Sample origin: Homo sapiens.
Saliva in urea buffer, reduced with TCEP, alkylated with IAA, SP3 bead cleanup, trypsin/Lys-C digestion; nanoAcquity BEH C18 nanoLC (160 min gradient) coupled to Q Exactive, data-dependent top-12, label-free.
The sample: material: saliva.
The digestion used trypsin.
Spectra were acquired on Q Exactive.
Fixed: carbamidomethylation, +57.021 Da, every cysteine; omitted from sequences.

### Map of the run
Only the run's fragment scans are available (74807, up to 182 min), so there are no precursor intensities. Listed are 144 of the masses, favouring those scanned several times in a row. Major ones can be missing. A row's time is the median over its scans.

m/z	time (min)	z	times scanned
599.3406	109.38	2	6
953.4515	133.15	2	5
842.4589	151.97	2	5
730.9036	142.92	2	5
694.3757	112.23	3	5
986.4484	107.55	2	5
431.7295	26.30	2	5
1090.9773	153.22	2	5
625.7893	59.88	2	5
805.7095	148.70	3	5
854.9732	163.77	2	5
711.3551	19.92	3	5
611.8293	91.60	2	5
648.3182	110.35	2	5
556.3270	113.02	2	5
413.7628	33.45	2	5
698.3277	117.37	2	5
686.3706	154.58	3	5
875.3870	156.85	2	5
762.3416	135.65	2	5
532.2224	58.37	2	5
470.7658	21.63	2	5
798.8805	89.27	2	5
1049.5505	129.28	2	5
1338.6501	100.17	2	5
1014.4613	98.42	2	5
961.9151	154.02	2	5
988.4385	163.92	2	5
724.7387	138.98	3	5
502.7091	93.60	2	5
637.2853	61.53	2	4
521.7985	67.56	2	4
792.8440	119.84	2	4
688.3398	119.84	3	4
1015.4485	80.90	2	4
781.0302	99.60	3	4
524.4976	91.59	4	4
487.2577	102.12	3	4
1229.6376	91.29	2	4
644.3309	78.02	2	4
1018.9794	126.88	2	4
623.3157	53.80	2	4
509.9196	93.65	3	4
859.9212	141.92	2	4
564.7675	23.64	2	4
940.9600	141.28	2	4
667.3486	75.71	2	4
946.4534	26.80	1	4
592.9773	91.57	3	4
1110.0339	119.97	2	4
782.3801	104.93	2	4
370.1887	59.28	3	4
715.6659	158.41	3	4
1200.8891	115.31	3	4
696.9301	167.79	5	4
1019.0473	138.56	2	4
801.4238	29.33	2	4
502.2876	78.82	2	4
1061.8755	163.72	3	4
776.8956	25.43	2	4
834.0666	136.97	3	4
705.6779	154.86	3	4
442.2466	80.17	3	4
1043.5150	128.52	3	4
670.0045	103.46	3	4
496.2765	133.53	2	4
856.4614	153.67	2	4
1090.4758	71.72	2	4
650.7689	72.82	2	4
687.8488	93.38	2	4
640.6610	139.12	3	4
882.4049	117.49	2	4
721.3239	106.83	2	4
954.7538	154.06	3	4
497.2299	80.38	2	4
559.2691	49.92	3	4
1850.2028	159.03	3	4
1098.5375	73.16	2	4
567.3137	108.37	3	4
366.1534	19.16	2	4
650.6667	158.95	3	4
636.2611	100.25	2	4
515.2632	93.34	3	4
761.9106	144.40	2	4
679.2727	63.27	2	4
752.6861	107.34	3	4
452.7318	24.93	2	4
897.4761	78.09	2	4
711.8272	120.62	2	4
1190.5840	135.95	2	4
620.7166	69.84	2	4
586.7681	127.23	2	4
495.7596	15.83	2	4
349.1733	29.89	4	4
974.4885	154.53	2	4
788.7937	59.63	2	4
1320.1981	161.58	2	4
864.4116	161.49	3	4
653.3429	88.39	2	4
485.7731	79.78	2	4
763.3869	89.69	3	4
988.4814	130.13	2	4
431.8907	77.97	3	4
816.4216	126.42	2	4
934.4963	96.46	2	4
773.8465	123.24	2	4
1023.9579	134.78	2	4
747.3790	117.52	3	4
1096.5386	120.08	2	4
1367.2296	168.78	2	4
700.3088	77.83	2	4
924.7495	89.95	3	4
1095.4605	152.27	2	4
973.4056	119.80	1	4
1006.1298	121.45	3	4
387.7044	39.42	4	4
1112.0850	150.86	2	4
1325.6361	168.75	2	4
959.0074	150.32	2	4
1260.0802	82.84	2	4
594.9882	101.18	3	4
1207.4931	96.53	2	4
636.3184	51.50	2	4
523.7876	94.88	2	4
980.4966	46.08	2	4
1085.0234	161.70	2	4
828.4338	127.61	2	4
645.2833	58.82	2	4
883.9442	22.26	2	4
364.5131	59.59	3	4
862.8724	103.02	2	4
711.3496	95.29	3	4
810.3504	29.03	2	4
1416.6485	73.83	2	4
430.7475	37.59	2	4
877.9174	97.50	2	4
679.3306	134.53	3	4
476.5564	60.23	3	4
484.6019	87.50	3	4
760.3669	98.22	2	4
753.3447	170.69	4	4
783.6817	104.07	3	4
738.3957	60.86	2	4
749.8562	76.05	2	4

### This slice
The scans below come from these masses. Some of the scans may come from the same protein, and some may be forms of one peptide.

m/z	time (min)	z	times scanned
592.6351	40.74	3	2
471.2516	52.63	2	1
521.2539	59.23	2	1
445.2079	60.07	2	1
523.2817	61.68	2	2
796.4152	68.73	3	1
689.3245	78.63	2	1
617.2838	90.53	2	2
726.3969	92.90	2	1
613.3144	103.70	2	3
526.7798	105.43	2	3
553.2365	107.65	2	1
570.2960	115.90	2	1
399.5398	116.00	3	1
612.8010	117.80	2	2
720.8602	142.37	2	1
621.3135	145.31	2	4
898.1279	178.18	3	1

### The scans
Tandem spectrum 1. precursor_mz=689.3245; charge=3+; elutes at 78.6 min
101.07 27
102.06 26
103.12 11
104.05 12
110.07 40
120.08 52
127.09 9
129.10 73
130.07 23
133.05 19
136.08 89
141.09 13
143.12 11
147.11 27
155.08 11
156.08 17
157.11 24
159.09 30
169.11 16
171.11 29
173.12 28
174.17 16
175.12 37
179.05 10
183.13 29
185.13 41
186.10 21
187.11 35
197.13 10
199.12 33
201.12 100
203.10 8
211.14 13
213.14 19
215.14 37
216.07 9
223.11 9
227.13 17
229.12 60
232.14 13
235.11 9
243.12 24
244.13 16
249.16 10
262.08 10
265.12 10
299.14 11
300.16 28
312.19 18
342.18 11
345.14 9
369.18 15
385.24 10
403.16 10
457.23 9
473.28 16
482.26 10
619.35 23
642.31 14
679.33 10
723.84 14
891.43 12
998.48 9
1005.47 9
Putative peptide: DIVEYYNDSNGSHVLQGR
P(correct): 90%
Source protein: Zinc-alpha-2-glycoprotein (AZGP1, P25311)
Interpreted peaks: 201.12 (a2+) | 136.08 (imm. Y) | 110.07 (imm. H) | 175.12 (y1+) | 101.07 (imm. Q) | 102.06 (imm. E) | 473.28 (y4+) | 723.84 (y13++) | 642.31 (y12++) | 232.14 (y2+) | 457.23 (b4+)

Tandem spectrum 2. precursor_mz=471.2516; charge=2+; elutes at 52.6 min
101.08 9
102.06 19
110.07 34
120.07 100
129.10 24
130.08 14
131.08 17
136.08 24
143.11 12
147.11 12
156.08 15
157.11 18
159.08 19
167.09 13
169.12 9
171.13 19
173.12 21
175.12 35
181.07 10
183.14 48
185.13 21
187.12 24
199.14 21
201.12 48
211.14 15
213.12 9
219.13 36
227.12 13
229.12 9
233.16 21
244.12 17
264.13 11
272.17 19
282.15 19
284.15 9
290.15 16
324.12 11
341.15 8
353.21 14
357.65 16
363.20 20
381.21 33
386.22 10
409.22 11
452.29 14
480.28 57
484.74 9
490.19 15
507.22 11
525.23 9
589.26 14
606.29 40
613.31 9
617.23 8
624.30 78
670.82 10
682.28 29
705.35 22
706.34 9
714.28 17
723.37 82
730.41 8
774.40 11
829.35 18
Putative peptide: QDPPSVVVT
P(correct): 98%
Source protein: Zinc-alpha-2-glycoprotein (AZGP1, P25311)
Interpreted peaks: 723.37 (b7+) | 624.30 (b6+) | 480.28 (internal-PPSVV) | 201.12 (y2-H2O+) | 606.29 (b6-H2O+) | 219.13 (y2+) | 381.21 (internal-PPSV) | 705.35 (b7-H2O+) | 282.15 (internal-PPS) | 102.06 (y1-H2O+) | 264.13 (internal-PPS-H2O) | 507.22 (b5-H2O+) | 324.12 (b3-NH3+) | 525.23 (b5+) | 706.34 (b7-NH3+) | 341.15 (b3+)

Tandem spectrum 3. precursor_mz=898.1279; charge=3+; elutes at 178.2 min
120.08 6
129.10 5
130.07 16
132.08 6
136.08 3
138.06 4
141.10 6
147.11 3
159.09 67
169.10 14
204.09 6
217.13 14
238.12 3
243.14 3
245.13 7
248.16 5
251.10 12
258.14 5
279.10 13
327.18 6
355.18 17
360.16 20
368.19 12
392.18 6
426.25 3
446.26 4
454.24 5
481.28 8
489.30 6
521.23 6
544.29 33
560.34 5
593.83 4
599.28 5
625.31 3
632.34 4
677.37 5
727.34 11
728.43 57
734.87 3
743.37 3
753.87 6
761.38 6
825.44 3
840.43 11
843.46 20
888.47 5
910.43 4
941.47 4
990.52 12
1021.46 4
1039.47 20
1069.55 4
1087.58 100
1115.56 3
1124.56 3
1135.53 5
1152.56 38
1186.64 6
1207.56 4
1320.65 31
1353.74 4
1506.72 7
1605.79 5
Putative peptide: DYIEFNKEIPAWVPFDPAAQITK
P(correct): 99%
Source protein: Zinc-alpha-2-glycoprotein (AZGP1, P25311)
Interpreted peaks: 1087.58 (y10+) | 159.09 (imm. W) | 728.43 (y7+) | 1152.56 (b9+) | 544.29 (y10++) | 1320.65 (b11+) | 843.46 (y8+) | 360.16 (internal-PFD) | 1039.47 (b8+) | 355.18 (internal-PAW) | 217.13 (internal-PF-CO) | 279.10 (b2+) | 990.52 (y9+) | 368.19 (internal-PAAQ) | 251.10 (a2+) | 245.13 (internal-PF) | 1506.72 (b12+) | 1186.64 (y11+) | 392.18 (b3+) | 753.87 (b12++) | 521.23 (b4+) | 489.30 (y4+) | 120.08 (imm. F) | 560.34 (y5+) | 1605.79 (b13+) | 599.28 (internal-PFDPAA) | 248.16 (y2+) | 454.24 (internal-PAWV) | 1135.53 (b9-NH3+) | 1021.46 (b8-H2O+) | 593.83 (y11++) | 910.43 (b7+) | 136.08 (imm. Y) | 825.44 (y8-H2O+) | 147.11 (y1+) | 625.31 (b10++) | 243.14 (internal-IE) | 1124.56 (a9+)

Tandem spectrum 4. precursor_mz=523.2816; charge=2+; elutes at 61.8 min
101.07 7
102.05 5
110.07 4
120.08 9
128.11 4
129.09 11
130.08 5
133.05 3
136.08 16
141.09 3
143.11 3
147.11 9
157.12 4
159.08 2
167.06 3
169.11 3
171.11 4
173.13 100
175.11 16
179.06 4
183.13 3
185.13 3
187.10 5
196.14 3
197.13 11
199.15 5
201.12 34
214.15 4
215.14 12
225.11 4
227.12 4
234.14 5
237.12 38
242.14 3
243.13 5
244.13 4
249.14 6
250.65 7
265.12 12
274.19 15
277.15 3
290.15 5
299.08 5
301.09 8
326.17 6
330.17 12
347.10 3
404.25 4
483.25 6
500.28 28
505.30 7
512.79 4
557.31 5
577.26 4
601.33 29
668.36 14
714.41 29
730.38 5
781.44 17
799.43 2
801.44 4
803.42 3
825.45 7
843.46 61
Putative peptide: TYIYTGLSK
P(correct): 85%
Source protein: Zinc-alpha-2-glycoprotein (AZGP1, P25311)
Interpreted peaks: 237.12 (a2+) | 781.44 (y7+) | 136.08 (imm. Y) | 668.36 (y6+) | 265.12 (b2+) | 505.30 (y5+) | 326.17 (y6-NH3++) | 234.14 (y2+) | 404.25 (y4+)

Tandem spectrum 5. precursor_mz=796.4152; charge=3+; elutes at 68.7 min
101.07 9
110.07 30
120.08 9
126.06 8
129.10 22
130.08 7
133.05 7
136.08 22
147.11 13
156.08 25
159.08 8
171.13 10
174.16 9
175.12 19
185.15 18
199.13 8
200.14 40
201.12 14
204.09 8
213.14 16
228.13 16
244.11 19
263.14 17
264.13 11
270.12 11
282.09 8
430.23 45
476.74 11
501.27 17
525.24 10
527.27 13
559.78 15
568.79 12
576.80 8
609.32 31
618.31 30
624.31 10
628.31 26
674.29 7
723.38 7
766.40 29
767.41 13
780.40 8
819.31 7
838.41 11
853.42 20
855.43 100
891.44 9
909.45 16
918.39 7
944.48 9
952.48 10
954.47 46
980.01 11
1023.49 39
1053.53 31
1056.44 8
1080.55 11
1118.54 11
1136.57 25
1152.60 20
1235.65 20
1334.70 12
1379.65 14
Putative peptide: NILDRQDPPSVVVTSHQAPGEK
P(correct): 99%
Source protein: Zinc-alpha-2-glycoprotein (AZGP1, P25311)
Interpreted peaks: 855.43 (b7+) | 954.47 (y9+) | 430.23 (y4+) | 200.14 (a2+) | 609.32 (b11-H2O++) | 1053.53 (y10+) | 618.31 (b11++) | 110.07 (imm. H) | 766.40 (y7+) | 1136.57 (b10+) | 1152.60 (y11+) | 1235.65 (b11+) | 853.42 (y8+) | 501.27 (y5+) | 228.13 (b2+) | 559.78 (b10-H2O++) | 201.12 (internal-VT) | 147.11 (y1+) | 527.27 (y10++) | 1334.70 (b12+) | 568.79 (b10++) | 838.41 (b7-NH3+) | 1080.55 (y20++) | 476.74 (b8++) | 1118.54 (b10-H2O+) | 952.48 (b8+) | 101.07 (imm. Q) | 576.80 (y11++) | 723.38 (b6-NH3+)

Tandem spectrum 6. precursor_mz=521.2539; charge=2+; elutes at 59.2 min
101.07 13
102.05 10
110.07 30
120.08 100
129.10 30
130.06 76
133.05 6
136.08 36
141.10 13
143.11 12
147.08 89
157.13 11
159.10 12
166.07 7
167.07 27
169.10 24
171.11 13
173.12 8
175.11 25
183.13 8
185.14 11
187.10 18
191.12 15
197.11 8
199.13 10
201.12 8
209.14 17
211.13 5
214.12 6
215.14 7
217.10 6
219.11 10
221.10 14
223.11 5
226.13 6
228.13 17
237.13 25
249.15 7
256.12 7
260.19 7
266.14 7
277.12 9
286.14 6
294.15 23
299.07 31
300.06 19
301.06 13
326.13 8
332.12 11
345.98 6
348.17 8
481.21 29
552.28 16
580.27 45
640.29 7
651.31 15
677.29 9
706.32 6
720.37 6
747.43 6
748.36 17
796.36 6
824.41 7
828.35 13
Putative peptide: HVEDVPAFQ
P(correct): 95%
Source protein: Zinc-alpha-2-glycoprotein (AZGP1, P25311)
Interpreted peaks: 120.08 (imm. F) | 580.27 (b5+) | 110.07 (imm. H) | 481.21 (b4+) | 237.13 (b2+) | 294.15 (y2+) | 748.36 (b7+) | 209.14 (a2+) | 552.28 (a5+) | 102.05 (imm. E) | 348.17 (b3-H2O+) | 720.37 (a7+)

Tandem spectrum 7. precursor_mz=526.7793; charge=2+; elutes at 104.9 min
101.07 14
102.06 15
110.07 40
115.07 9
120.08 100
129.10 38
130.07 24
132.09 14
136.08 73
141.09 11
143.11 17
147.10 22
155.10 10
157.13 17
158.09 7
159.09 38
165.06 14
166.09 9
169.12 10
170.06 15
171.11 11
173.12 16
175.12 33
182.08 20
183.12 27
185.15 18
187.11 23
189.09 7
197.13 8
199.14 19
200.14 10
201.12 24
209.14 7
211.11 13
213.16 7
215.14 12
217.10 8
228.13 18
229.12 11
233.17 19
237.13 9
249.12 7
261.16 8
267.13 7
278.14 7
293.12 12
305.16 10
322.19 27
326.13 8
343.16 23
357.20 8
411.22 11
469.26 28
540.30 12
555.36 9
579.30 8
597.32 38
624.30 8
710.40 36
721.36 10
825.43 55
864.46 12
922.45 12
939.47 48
Putative peptide: LNDLQFFR
P(correct): 99%
Source protein: Zinc-alpha-2-glycoprotein (AZGP1, P25311)
Interpreted peaks: 120.08 (imm. F) | 825.43 (y6+) | 939.47 (y7+) | 597.32 (y4+) | 710.40 (y5+) | 175.12 (y1+) | 469.26 (y3+) | 322.19 (y2+) | 343.16 (b3+) | 228.13 (b2+) | 101.07 (imm. Q) | 211.11 (b2-NH3+) | 922.45 (y7-NH3+) | 200.14 (a2+) | 305.16 (y2-NH3+) | 326.13 (b3-NH3+) | 579.30 (y4-H2O+) | 158.09 (y1-NH3+)

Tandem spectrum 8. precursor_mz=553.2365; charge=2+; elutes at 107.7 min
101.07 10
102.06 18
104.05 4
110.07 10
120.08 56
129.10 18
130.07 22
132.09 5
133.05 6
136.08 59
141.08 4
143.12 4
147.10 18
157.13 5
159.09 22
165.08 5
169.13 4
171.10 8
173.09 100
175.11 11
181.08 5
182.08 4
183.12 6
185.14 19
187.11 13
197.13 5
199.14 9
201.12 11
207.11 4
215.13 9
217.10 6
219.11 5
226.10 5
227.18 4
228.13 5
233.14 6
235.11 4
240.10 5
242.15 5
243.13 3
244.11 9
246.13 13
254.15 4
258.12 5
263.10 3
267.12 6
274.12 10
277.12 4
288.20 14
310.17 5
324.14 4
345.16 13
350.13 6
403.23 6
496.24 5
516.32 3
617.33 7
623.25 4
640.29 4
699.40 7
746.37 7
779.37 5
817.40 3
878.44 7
Putative peptide: CLAYDFYPG
P(correct): 90%
Source protein: Zinc-alpha-2-glycoprotein (AZGP1, P25311)
Interpreted peaks: 173.09 (y2+) | 136.08 (imm. Y) | 120.08 (imm. F) | 345.16 (b3+) | 246.13 (a2+) | 274.12 (b2+) | 350.13 (internal-AYD) | 623.25 (b5+)

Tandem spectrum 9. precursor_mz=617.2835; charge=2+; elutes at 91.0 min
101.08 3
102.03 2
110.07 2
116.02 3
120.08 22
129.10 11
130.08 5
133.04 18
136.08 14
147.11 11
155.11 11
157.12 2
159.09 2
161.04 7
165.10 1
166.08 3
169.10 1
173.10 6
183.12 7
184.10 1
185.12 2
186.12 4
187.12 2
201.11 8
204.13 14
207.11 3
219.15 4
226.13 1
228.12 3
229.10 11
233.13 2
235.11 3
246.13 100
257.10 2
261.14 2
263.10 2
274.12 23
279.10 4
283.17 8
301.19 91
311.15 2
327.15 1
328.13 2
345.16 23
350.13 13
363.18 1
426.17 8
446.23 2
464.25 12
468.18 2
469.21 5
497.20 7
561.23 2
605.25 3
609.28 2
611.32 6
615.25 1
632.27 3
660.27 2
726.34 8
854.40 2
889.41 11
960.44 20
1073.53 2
Compared with scan 8, the neutral mass is about 128.09 Da heavier. Recurring here: scan 8's b2+ and b3+. Shifted by that mass: that scan's y2+ to 301.19 (y3+ here).
Putative peptide: CLAYDFYPGK
P(correct): 99%
Source protein: Zinc-alpha-2-glycoprotein (AZGP1, P25311)
Interpreted peaks: 246.13 (a2+) | 301.19 (y3+) | 274.12 (b2+) | 345.16 (b3+) | 120.08 (imm. F) | 960.44 (y8+) | 133.04 (a1+) | 136.08 (imm. Y) | 204.13 (y2+) | 350.13 (internal-AYD) | 464.25 (y4+) | 147.11 (y1+) | 889.41 (y7+) | 129.10 (y1-H2O+) | 726.34 (y6+) | 426.17 (internal-YDF) | 497.20 (internal-AYDF) | 611.32 (y5+) | 186.12 (y2-H2O+) | 279.10 (internal-YD) | 235.11 (internal-AY) | 207.11 (internal-AY-CO) | 1073.53 (y9+) | 263.10 (internal-DF) | 327.15 (b3-H2O+)

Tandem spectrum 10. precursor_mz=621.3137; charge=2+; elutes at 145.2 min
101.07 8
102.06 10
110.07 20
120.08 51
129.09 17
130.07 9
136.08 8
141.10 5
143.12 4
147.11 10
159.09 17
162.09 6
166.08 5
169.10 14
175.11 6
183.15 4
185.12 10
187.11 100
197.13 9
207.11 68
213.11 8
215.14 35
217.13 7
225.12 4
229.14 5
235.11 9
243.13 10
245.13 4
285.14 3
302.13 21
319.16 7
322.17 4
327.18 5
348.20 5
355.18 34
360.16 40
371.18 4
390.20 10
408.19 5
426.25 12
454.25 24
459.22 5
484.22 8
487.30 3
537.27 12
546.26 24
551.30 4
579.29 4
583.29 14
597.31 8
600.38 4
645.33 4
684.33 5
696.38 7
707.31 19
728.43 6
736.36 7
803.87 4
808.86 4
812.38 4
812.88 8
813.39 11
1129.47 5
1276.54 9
Putative peptide: EIPAWVPFDPA
P(correct): 98%
Source protein: Zinc-alpha-2-glycoprotein (AZGP1, P25311)
Interpreted peaks: 187.11 (y2+) | 120.08 (imm. F) | 360.16 (internal-PFD) | 215.14 (a2+) | 355.18 (internal-PAW) | 454.25 (internal-PAWV) | 546.26 (y5+) | 302.13 (y3+) | 159.09 (imm. W) | 813.39 (y7-H2O+) | 102.06 (a1+) | 243.13 (b2+) | 597.31 (b5+) | 696.38 (b6+) | 459.22 (internal-VPFD) | 645.33 (y6+) | 225.12 (b2-H2O+) | 551.30 (internal-PAWVP) | 579.29 (b5-H2O+) | 322.17 (b3-H2O+)

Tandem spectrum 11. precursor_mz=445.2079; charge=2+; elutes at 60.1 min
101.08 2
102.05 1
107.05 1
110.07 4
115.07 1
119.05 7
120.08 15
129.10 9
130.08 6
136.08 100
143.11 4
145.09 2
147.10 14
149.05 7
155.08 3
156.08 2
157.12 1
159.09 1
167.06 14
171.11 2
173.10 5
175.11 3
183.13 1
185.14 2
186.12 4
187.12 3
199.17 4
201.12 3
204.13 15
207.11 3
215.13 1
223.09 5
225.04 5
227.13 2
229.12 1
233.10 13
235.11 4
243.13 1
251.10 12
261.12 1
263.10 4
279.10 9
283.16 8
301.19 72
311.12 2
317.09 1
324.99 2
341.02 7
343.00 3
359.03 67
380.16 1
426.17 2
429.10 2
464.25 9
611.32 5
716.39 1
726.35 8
Compared with scan 9, this peptide measures about 344.15 Da lighter. Shared peaks include scan 9's y2+, y3+, y4+, y5+ and y6+.
Putative peptide: YDFYPGK
P(correct): 98%
Source protein: Zinc-alpha-2-glycoprotein (AZGP1, P25311)
Interpreted peaks: 136.08 (imm. Y) | 301.19 (y3+) | 120.08 (imm. F) | 204.13 (y2+) | 251.10 (a2+) | 279.10 (b2+) | 464.25 (y4+) | 726.35 (y6+) | 611.32 (y5+) | 235.11 (internal-DF-CO) | 186.12 (y2-H2O+) | 263.10 (internal-DF) | 426.17 (b3+)

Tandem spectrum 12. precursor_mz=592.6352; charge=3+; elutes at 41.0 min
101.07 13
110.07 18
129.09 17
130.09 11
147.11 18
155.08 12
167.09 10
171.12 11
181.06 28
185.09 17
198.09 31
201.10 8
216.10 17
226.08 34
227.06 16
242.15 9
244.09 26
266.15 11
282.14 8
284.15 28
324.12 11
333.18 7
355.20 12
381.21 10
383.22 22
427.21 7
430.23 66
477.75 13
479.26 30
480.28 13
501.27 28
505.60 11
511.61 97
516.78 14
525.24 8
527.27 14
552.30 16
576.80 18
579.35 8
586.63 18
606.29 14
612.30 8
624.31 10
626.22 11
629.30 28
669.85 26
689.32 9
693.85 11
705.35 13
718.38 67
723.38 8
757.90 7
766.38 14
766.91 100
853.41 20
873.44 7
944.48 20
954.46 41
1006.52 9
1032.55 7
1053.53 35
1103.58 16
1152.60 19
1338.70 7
Relative to scan 5, the neutral mass is about 611.34 Da lighter. The peaks in common include that scan's y5+, y7+, y8+, y9+, y10+, y10++, y11+ and y11++. Moved by the same mass: scan 5's b7+ to 244.09 (b2+ here).
Putative peptide: QDPPSVVVTSHQAPGEK
P(correct): 99%
Source protein: Zinc-alpha-2-glycoprotein (AZGP1, P25311)
Interpreted peaks: 766.91 (y15++) | 511.61 (y15+++) | 718.38 (y14++) | 430.23 (y4+) | 954.46 (y9+) | 1053.53 (y10+) | 226.08 (b2-H2O+) | 479.26 (y14+++) | 501.27 (y5+) | 244.09 (b2+) | 669.85 (y13++) | 853.41 (y8+) | 1152.60 (y11+) | 586.63 (precursor-H2O+++) | 147.11 (y1+) | 576.80 (y11++) | 110.07 (imm. H) | 185.09 (internal-PS) | 216.10 (a2+) | 227.06 (b2-NH3+) | 527.27 (y10++) | 606.29 (b6-H2O+) | 766.38 (y7+) | 101.07 (a1+) | 480.28 (internal-PPSVV) | 705.35 (b7-H2O+) | 155.08 (internal-PG) | 324.12 (b3-NH3+) | 130.09 (y1-NH3+) | 167.09 (y3++) | 381.21 (internal-PPSV) | 282.14 (internal-PPS) | 612.30 (y6-NH3+) | 579.35 (internal-PPSVVV) | 757.90 (y15-H2O++) | 427.21 (y8++) | 333.18 (y3+) | 1338.70 (y13+)

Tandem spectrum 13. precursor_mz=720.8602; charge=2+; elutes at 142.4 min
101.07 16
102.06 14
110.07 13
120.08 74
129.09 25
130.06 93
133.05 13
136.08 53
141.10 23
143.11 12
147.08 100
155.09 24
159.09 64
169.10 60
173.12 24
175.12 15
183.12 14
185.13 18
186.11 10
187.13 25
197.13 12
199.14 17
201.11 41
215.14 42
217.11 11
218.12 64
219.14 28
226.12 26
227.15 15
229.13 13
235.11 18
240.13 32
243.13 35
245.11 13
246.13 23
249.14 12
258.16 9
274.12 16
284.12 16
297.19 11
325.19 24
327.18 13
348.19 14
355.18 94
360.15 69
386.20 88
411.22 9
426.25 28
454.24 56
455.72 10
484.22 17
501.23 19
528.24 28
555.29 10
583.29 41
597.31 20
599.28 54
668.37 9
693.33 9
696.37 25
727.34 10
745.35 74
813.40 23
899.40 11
Compared with scan 10, the neutral mass is about 199.09 Da heavier. The peaks in common include that scan's b2+, b5+ and b6+. Shifted by that mass: that scan's y2+ to 386.20 (y4+ here), y3+ to 501.23 (y5+ here), y5+ to 745.35 (y7+ here).
Putative peptide: EIPAWVPFDPAAQ
P(correct): 99%
Source protein: Zinc-alpha-2-glycoprotein (AZGP1, P25311)
Interpreted peaks: 355.18 (internal-PAW) | 386.20 (y4+) | 120.08 (imm. F) | 745.35 (y7+) | 360.15 (internal-PFD) | 159.09 (imm. W) | 218.12 (y2+) | 454.24 (internal-PAWV) | 599.28 (internal-PFDPAA) | 215.14 (a2+) | 243.13 (b2+) | 240.13 (internal-PAA) | 528.24 (internal-PFDPA) | 696.37 (b6+) | 597.31 (b5+) | 501.23 (y5+) | 101.07 (imm. Q) | 284.12 (internal-DPA) | 102.06 (a1+) | 727.34 (y7-H2O+) | 668.37 (a6+) | 411.22 (b4+)

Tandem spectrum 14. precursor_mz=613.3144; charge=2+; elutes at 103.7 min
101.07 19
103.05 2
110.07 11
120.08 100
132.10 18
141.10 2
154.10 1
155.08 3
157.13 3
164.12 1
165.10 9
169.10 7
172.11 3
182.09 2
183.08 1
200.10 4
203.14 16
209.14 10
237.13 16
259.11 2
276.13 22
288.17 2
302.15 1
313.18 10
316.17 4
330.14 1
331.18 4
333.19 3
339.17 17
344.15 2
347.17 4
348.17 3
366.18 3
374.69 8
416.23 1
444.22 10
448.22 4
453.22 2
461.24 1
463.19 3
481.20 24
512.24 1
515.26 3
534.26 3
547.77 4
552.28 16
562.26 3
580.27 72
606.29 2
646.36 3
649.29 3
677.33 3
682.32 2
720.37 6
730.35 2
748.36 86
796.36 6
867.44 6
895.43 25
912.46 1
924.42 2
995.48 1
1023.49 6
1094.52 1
Compared with scan 6, the neutral mass is about 184.12 Da heavier. The peaks in common include that scan's b2+, b4+, b5+ and b7+.
Putative peptide: HVEDVPAFQAL
P(correct): 99%
Source protein: Zinc-alpha-2-glycoprotein (AZGP1, P25311)
Interpreted peaks: 120.08 (imm. F) | 748.36 (b7+) | 580.27 (b5+) | 895.43 (b8+) | 481.20 (b4+) | 276.13 (internal-FQ) | 101.07 (imm. Q) | 132.10 (y1+) | 339.17 (b6++) | 237.13 (b2+) | 552.28 (a5+) | 203.14 (y2+) | 110.07 (imm. H) | 209.14 (a2+) | 444.22 (internal-PAFQ) | 374.69 (b7++) | 169.10 (internal-PA) | 1023.49 (b9+) | 720.37 (a7+) | 867.44 (a8+) | 200.10 (internal-QA) | 347.17 (internal-AFQ) | 316.17 (internal-PAF) | 547.77 (b10++) | 448.22 (b8++) | 172.11 (internal-QA-CO) | 515.26 (internal-PAFQA) | 677.33 (b6+) | 348.17 (b3-H2O+) | 366.18 (b3+) | 646.36 (y6+) | 562.26 (b5-H2O+) | 463.19 (b4-H2O+) | 141.10 (internal-PA-CO) | 344.15 (internal-VED) | 730.35 (b7-H2O+) | 1094.52 (b10+) | 461.24 (y4-NH3+)

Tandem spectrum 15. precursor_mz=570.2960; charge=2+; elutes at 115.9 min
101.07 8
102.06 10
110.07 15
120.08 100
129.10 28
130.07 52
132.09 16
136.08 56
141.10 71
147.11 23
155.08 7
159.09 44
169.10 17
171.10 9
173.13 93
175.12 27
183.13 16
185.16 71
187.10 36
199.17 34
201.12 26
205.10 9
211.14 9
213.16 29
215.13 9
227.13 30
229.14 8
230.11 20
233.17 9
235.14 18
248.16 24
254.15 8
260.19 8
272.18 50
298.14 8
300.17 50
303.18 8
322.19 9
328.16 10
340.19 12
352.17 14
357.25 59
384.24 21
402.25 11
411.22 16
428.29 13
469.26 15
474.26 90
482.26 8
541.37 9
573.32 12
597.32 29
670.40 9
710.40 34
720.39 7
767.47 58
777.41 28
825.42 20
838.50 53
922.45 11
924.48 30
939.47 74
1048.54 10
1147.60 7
Against scan 7, this peptide measures about 87.03 Da heavier. The peaks in common include scan 7's y1+, y2+, y3+, y4+, y5+, y6+ and y7+.
Putative peptide: SLNDLQFFR
P(correct): 99%
Source protein: Zinc-alpha-2-glycoprotein (AZGP1, P25311)
Interpreted peaks: 120.08 (imm. F) | 173.13 (a2+) | 939.47 (y7+) | 710.40 (y5+) | 597.32 (y4+) | 175.12 (y1+) | 201.12 (b2+) | 825.42 (y6+) | 469.26 (y3+) | 922.45 (y7-NH3+) | 322.19 (y2+) | 101.07 (imm. Q) | 298.14 (b3-NH3+)

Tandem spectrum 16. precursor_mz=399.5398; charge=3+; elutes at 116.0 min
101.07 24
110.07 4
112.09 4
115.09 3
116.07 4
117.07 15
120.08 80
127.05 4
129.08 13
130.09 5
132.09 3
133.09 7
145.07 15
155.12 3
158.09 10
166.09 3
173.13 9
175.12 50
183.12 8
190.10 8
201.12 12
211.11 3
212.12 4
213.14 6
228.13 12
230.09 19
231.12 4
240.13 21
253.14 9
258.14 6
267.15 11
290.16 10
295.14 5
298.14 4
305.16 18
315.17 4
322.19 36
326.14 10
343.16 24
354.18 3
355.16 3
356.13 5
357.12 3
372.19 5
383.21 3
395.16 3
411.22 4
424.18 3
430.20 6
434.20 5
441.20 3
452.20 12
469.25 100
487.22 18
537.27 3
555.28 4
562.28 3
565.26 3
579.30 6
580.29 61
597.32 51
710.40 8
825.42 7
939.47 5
Relative to scan 15, this peptide measures about 57.02 Da heavier. The peaks in common include scan 15's y1+, y2+, y3+, y4+, y5+, y6+ and y7+.
Putative peptide: GSLNDLQFFR
P(correct): 99%
Source protein: Zinc-alpha-2-glycoprotein (AZGP1, P25311)
Interpreted peaks: 469.25 (y3+) | 120.08 (imm. F) | 580.29 (y4-NH3+) | 597.32 (y4+) | 175.12 (y1+) | 322.19 (y2+) | 343.16 (internal-LND) | 101.07 (imm. Q) | 240.13 (b3-H2O+) | 305.16 (y2-NH3+) | 487.22 (b5+) | 117.07 (a2+) | 201.12 (internal-SL) | 228.13 (internal-LN) | 267.15 (internal-FF-CO) | 158.09 (y1-NH3+) | 173.13 (internal-SL-CO) | 710.40 (y5+) | 825.42 (y6+) | 430.20 (internal-SLND) | 579.30 (y4-H2O+) | 295.14 (internal-FF) | 372.19 (b4+) | 939.47 (y7+) | 112.09 (imm. R-NH3) | 127.05 (b2-H2O+) | 315.17 (internal-SLN) | 354.18 (b4-H2O+) | 355.16 (b4-NH3+)

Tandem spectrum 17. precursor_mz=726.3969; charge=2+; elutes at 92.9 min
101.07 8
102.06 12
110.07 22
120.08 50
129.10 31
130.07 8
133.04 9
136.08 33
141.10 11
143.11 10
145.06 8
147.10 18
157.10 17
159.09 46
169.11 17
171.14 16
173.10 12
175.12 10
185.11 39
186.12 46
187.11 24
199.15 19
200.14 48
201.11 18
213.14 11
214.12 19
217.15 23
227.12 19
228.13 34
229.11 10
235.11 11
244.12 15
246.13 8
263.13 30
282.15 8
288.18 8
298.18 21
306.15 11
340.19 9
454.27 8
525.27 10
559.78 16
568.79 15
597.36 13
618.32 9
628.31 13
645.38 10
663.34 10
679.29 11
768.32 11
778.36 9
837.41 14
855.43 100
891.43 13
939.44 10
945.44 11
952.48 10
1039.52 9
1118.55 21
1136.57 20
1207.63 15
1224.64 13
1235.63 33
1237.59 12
Relative to scan 5, the neutral mass is about 935.44 Da lighter. The peaks in common include scan 5's b7+, b8+, b10+, b10++, b11+ and b11++. Moved by the same mass: that scan's y11+ to 217.15 (y2+ here).
Putative peptide: NILDRQDPPSVVV
P(correct): 99%
Source protein: Zinc-alpha-2-glycoprotein (AZGP1, P25311)
Interpreted peaks: 855.43 (b7+) | 200.14 (a2+) | 1235.63 (b11+) | 217.15 (y2+) | 1118.55 (b10-H2O+) | 1136.57 (b10+) | 559.78 (b10-H2O++) | 1207.63 (y11-NH3+) | 568.79 (b10++) | 837.41 (b7-H2O+) | 597.36 (y6+) | 1224.64 (y11+) | 952.48 (b8+) | 525.27 (b9++) | 618.32 (b11++) | 101.07 (imm. Q) | 282.15 (internal-PPS)

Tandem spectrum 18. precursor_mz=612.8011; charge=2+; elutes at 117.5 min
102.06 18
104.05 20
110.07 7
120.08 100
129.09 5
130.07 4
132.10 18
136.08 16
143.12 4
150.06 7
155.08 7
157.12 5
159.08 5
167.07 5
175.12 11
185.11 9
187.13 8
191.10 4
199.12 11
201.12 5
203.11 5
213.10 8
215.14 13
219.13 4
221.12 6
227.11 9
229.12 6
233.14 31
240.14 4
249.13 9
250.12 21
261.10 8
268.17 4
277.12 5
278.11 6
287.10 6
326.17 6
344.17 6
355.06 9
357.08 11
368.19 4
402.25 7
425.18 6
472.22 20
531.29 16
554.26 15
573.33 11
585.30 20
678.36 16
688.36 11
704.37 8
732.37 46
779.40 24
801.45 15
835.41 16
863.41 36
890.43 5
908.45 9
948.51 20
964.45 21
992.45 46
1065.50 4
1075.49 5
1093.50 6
Putative peptide: AREDIFMETL
P(correct): 99%
Source protein: Zinc-alpha-2-glycoprotein (AZGP1, P25311)
Interpreted peaks: 120.08 (imm. F) | 992.45 (b8+) | 732.37 (b6+) | 863.41 (b7+) | 964.45 (a8+) | 472.22 (b4+) | 104.05 (imm. M) | 585.30 (b5+) | 132.10 (y1+) | 102.06 (imm. E) | 835.41 (a7+) | 215.14 (y2-H2O+) | 704.37 (a6+) | 1093.50 (b9+) | 1075.49 (b9-H2O+) | 1065.50 (a9+)

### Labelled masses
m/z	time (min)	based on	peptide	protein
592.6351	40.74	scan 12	QDPPSVVVTSHQAPGEK	AZGP1
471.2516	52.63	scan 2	QDPPSVVVT	AZGP1
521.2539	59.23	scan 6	HVEDVPAFQ	AZGP1
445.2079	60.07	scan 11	YDFYPGK	AZGP1
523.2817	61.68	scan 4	TYIYTGLSK	AZGP1
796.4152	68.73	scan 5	NILDRQDPPSVVVTSHQAPGEK	AZGP1
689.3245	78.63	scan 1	DIVEYYNDSNGSHVLQGR	AZGP1
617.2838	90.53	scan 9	CLAYDFYPGK	AZGP1
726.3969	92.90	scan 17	NILDRQDPPSVVV	AZGP1
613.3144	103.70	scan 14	HVEDVPAFQAL	AZGP1
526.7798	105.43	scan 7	LNDLQFFR	AZGP1
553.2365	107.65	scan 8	CLAYDFYPG	AZGP1
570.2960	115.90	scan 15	SLNDLQFFR	AZGP1
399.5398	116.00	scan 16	GSLNDLQFFR	AZGP1
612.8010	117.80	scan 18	AREDIFMETL	AZGP1
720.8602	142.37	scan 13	EIPAWVPFDPAAQ	AZGP1
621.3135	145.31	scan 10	EIPAWVPFDPA	AZGP1
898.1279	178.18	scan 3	DYIEFNKEIPAWVPFDPAAQITK	AZGP1

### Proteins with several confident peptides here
- Scans 1, 2, 3, 4, 5, 6, 7, 8, 9, 10, 11, 12, 13, 14, 15, 16, 17 and 18: 18 peptides of Zinc-alpha-2-glycoprotein (AZGP1, P25311). These scans cover residues 31-60, 92-101, 103-120, 143-165, 199-220 and 225-234 of its 298 residues.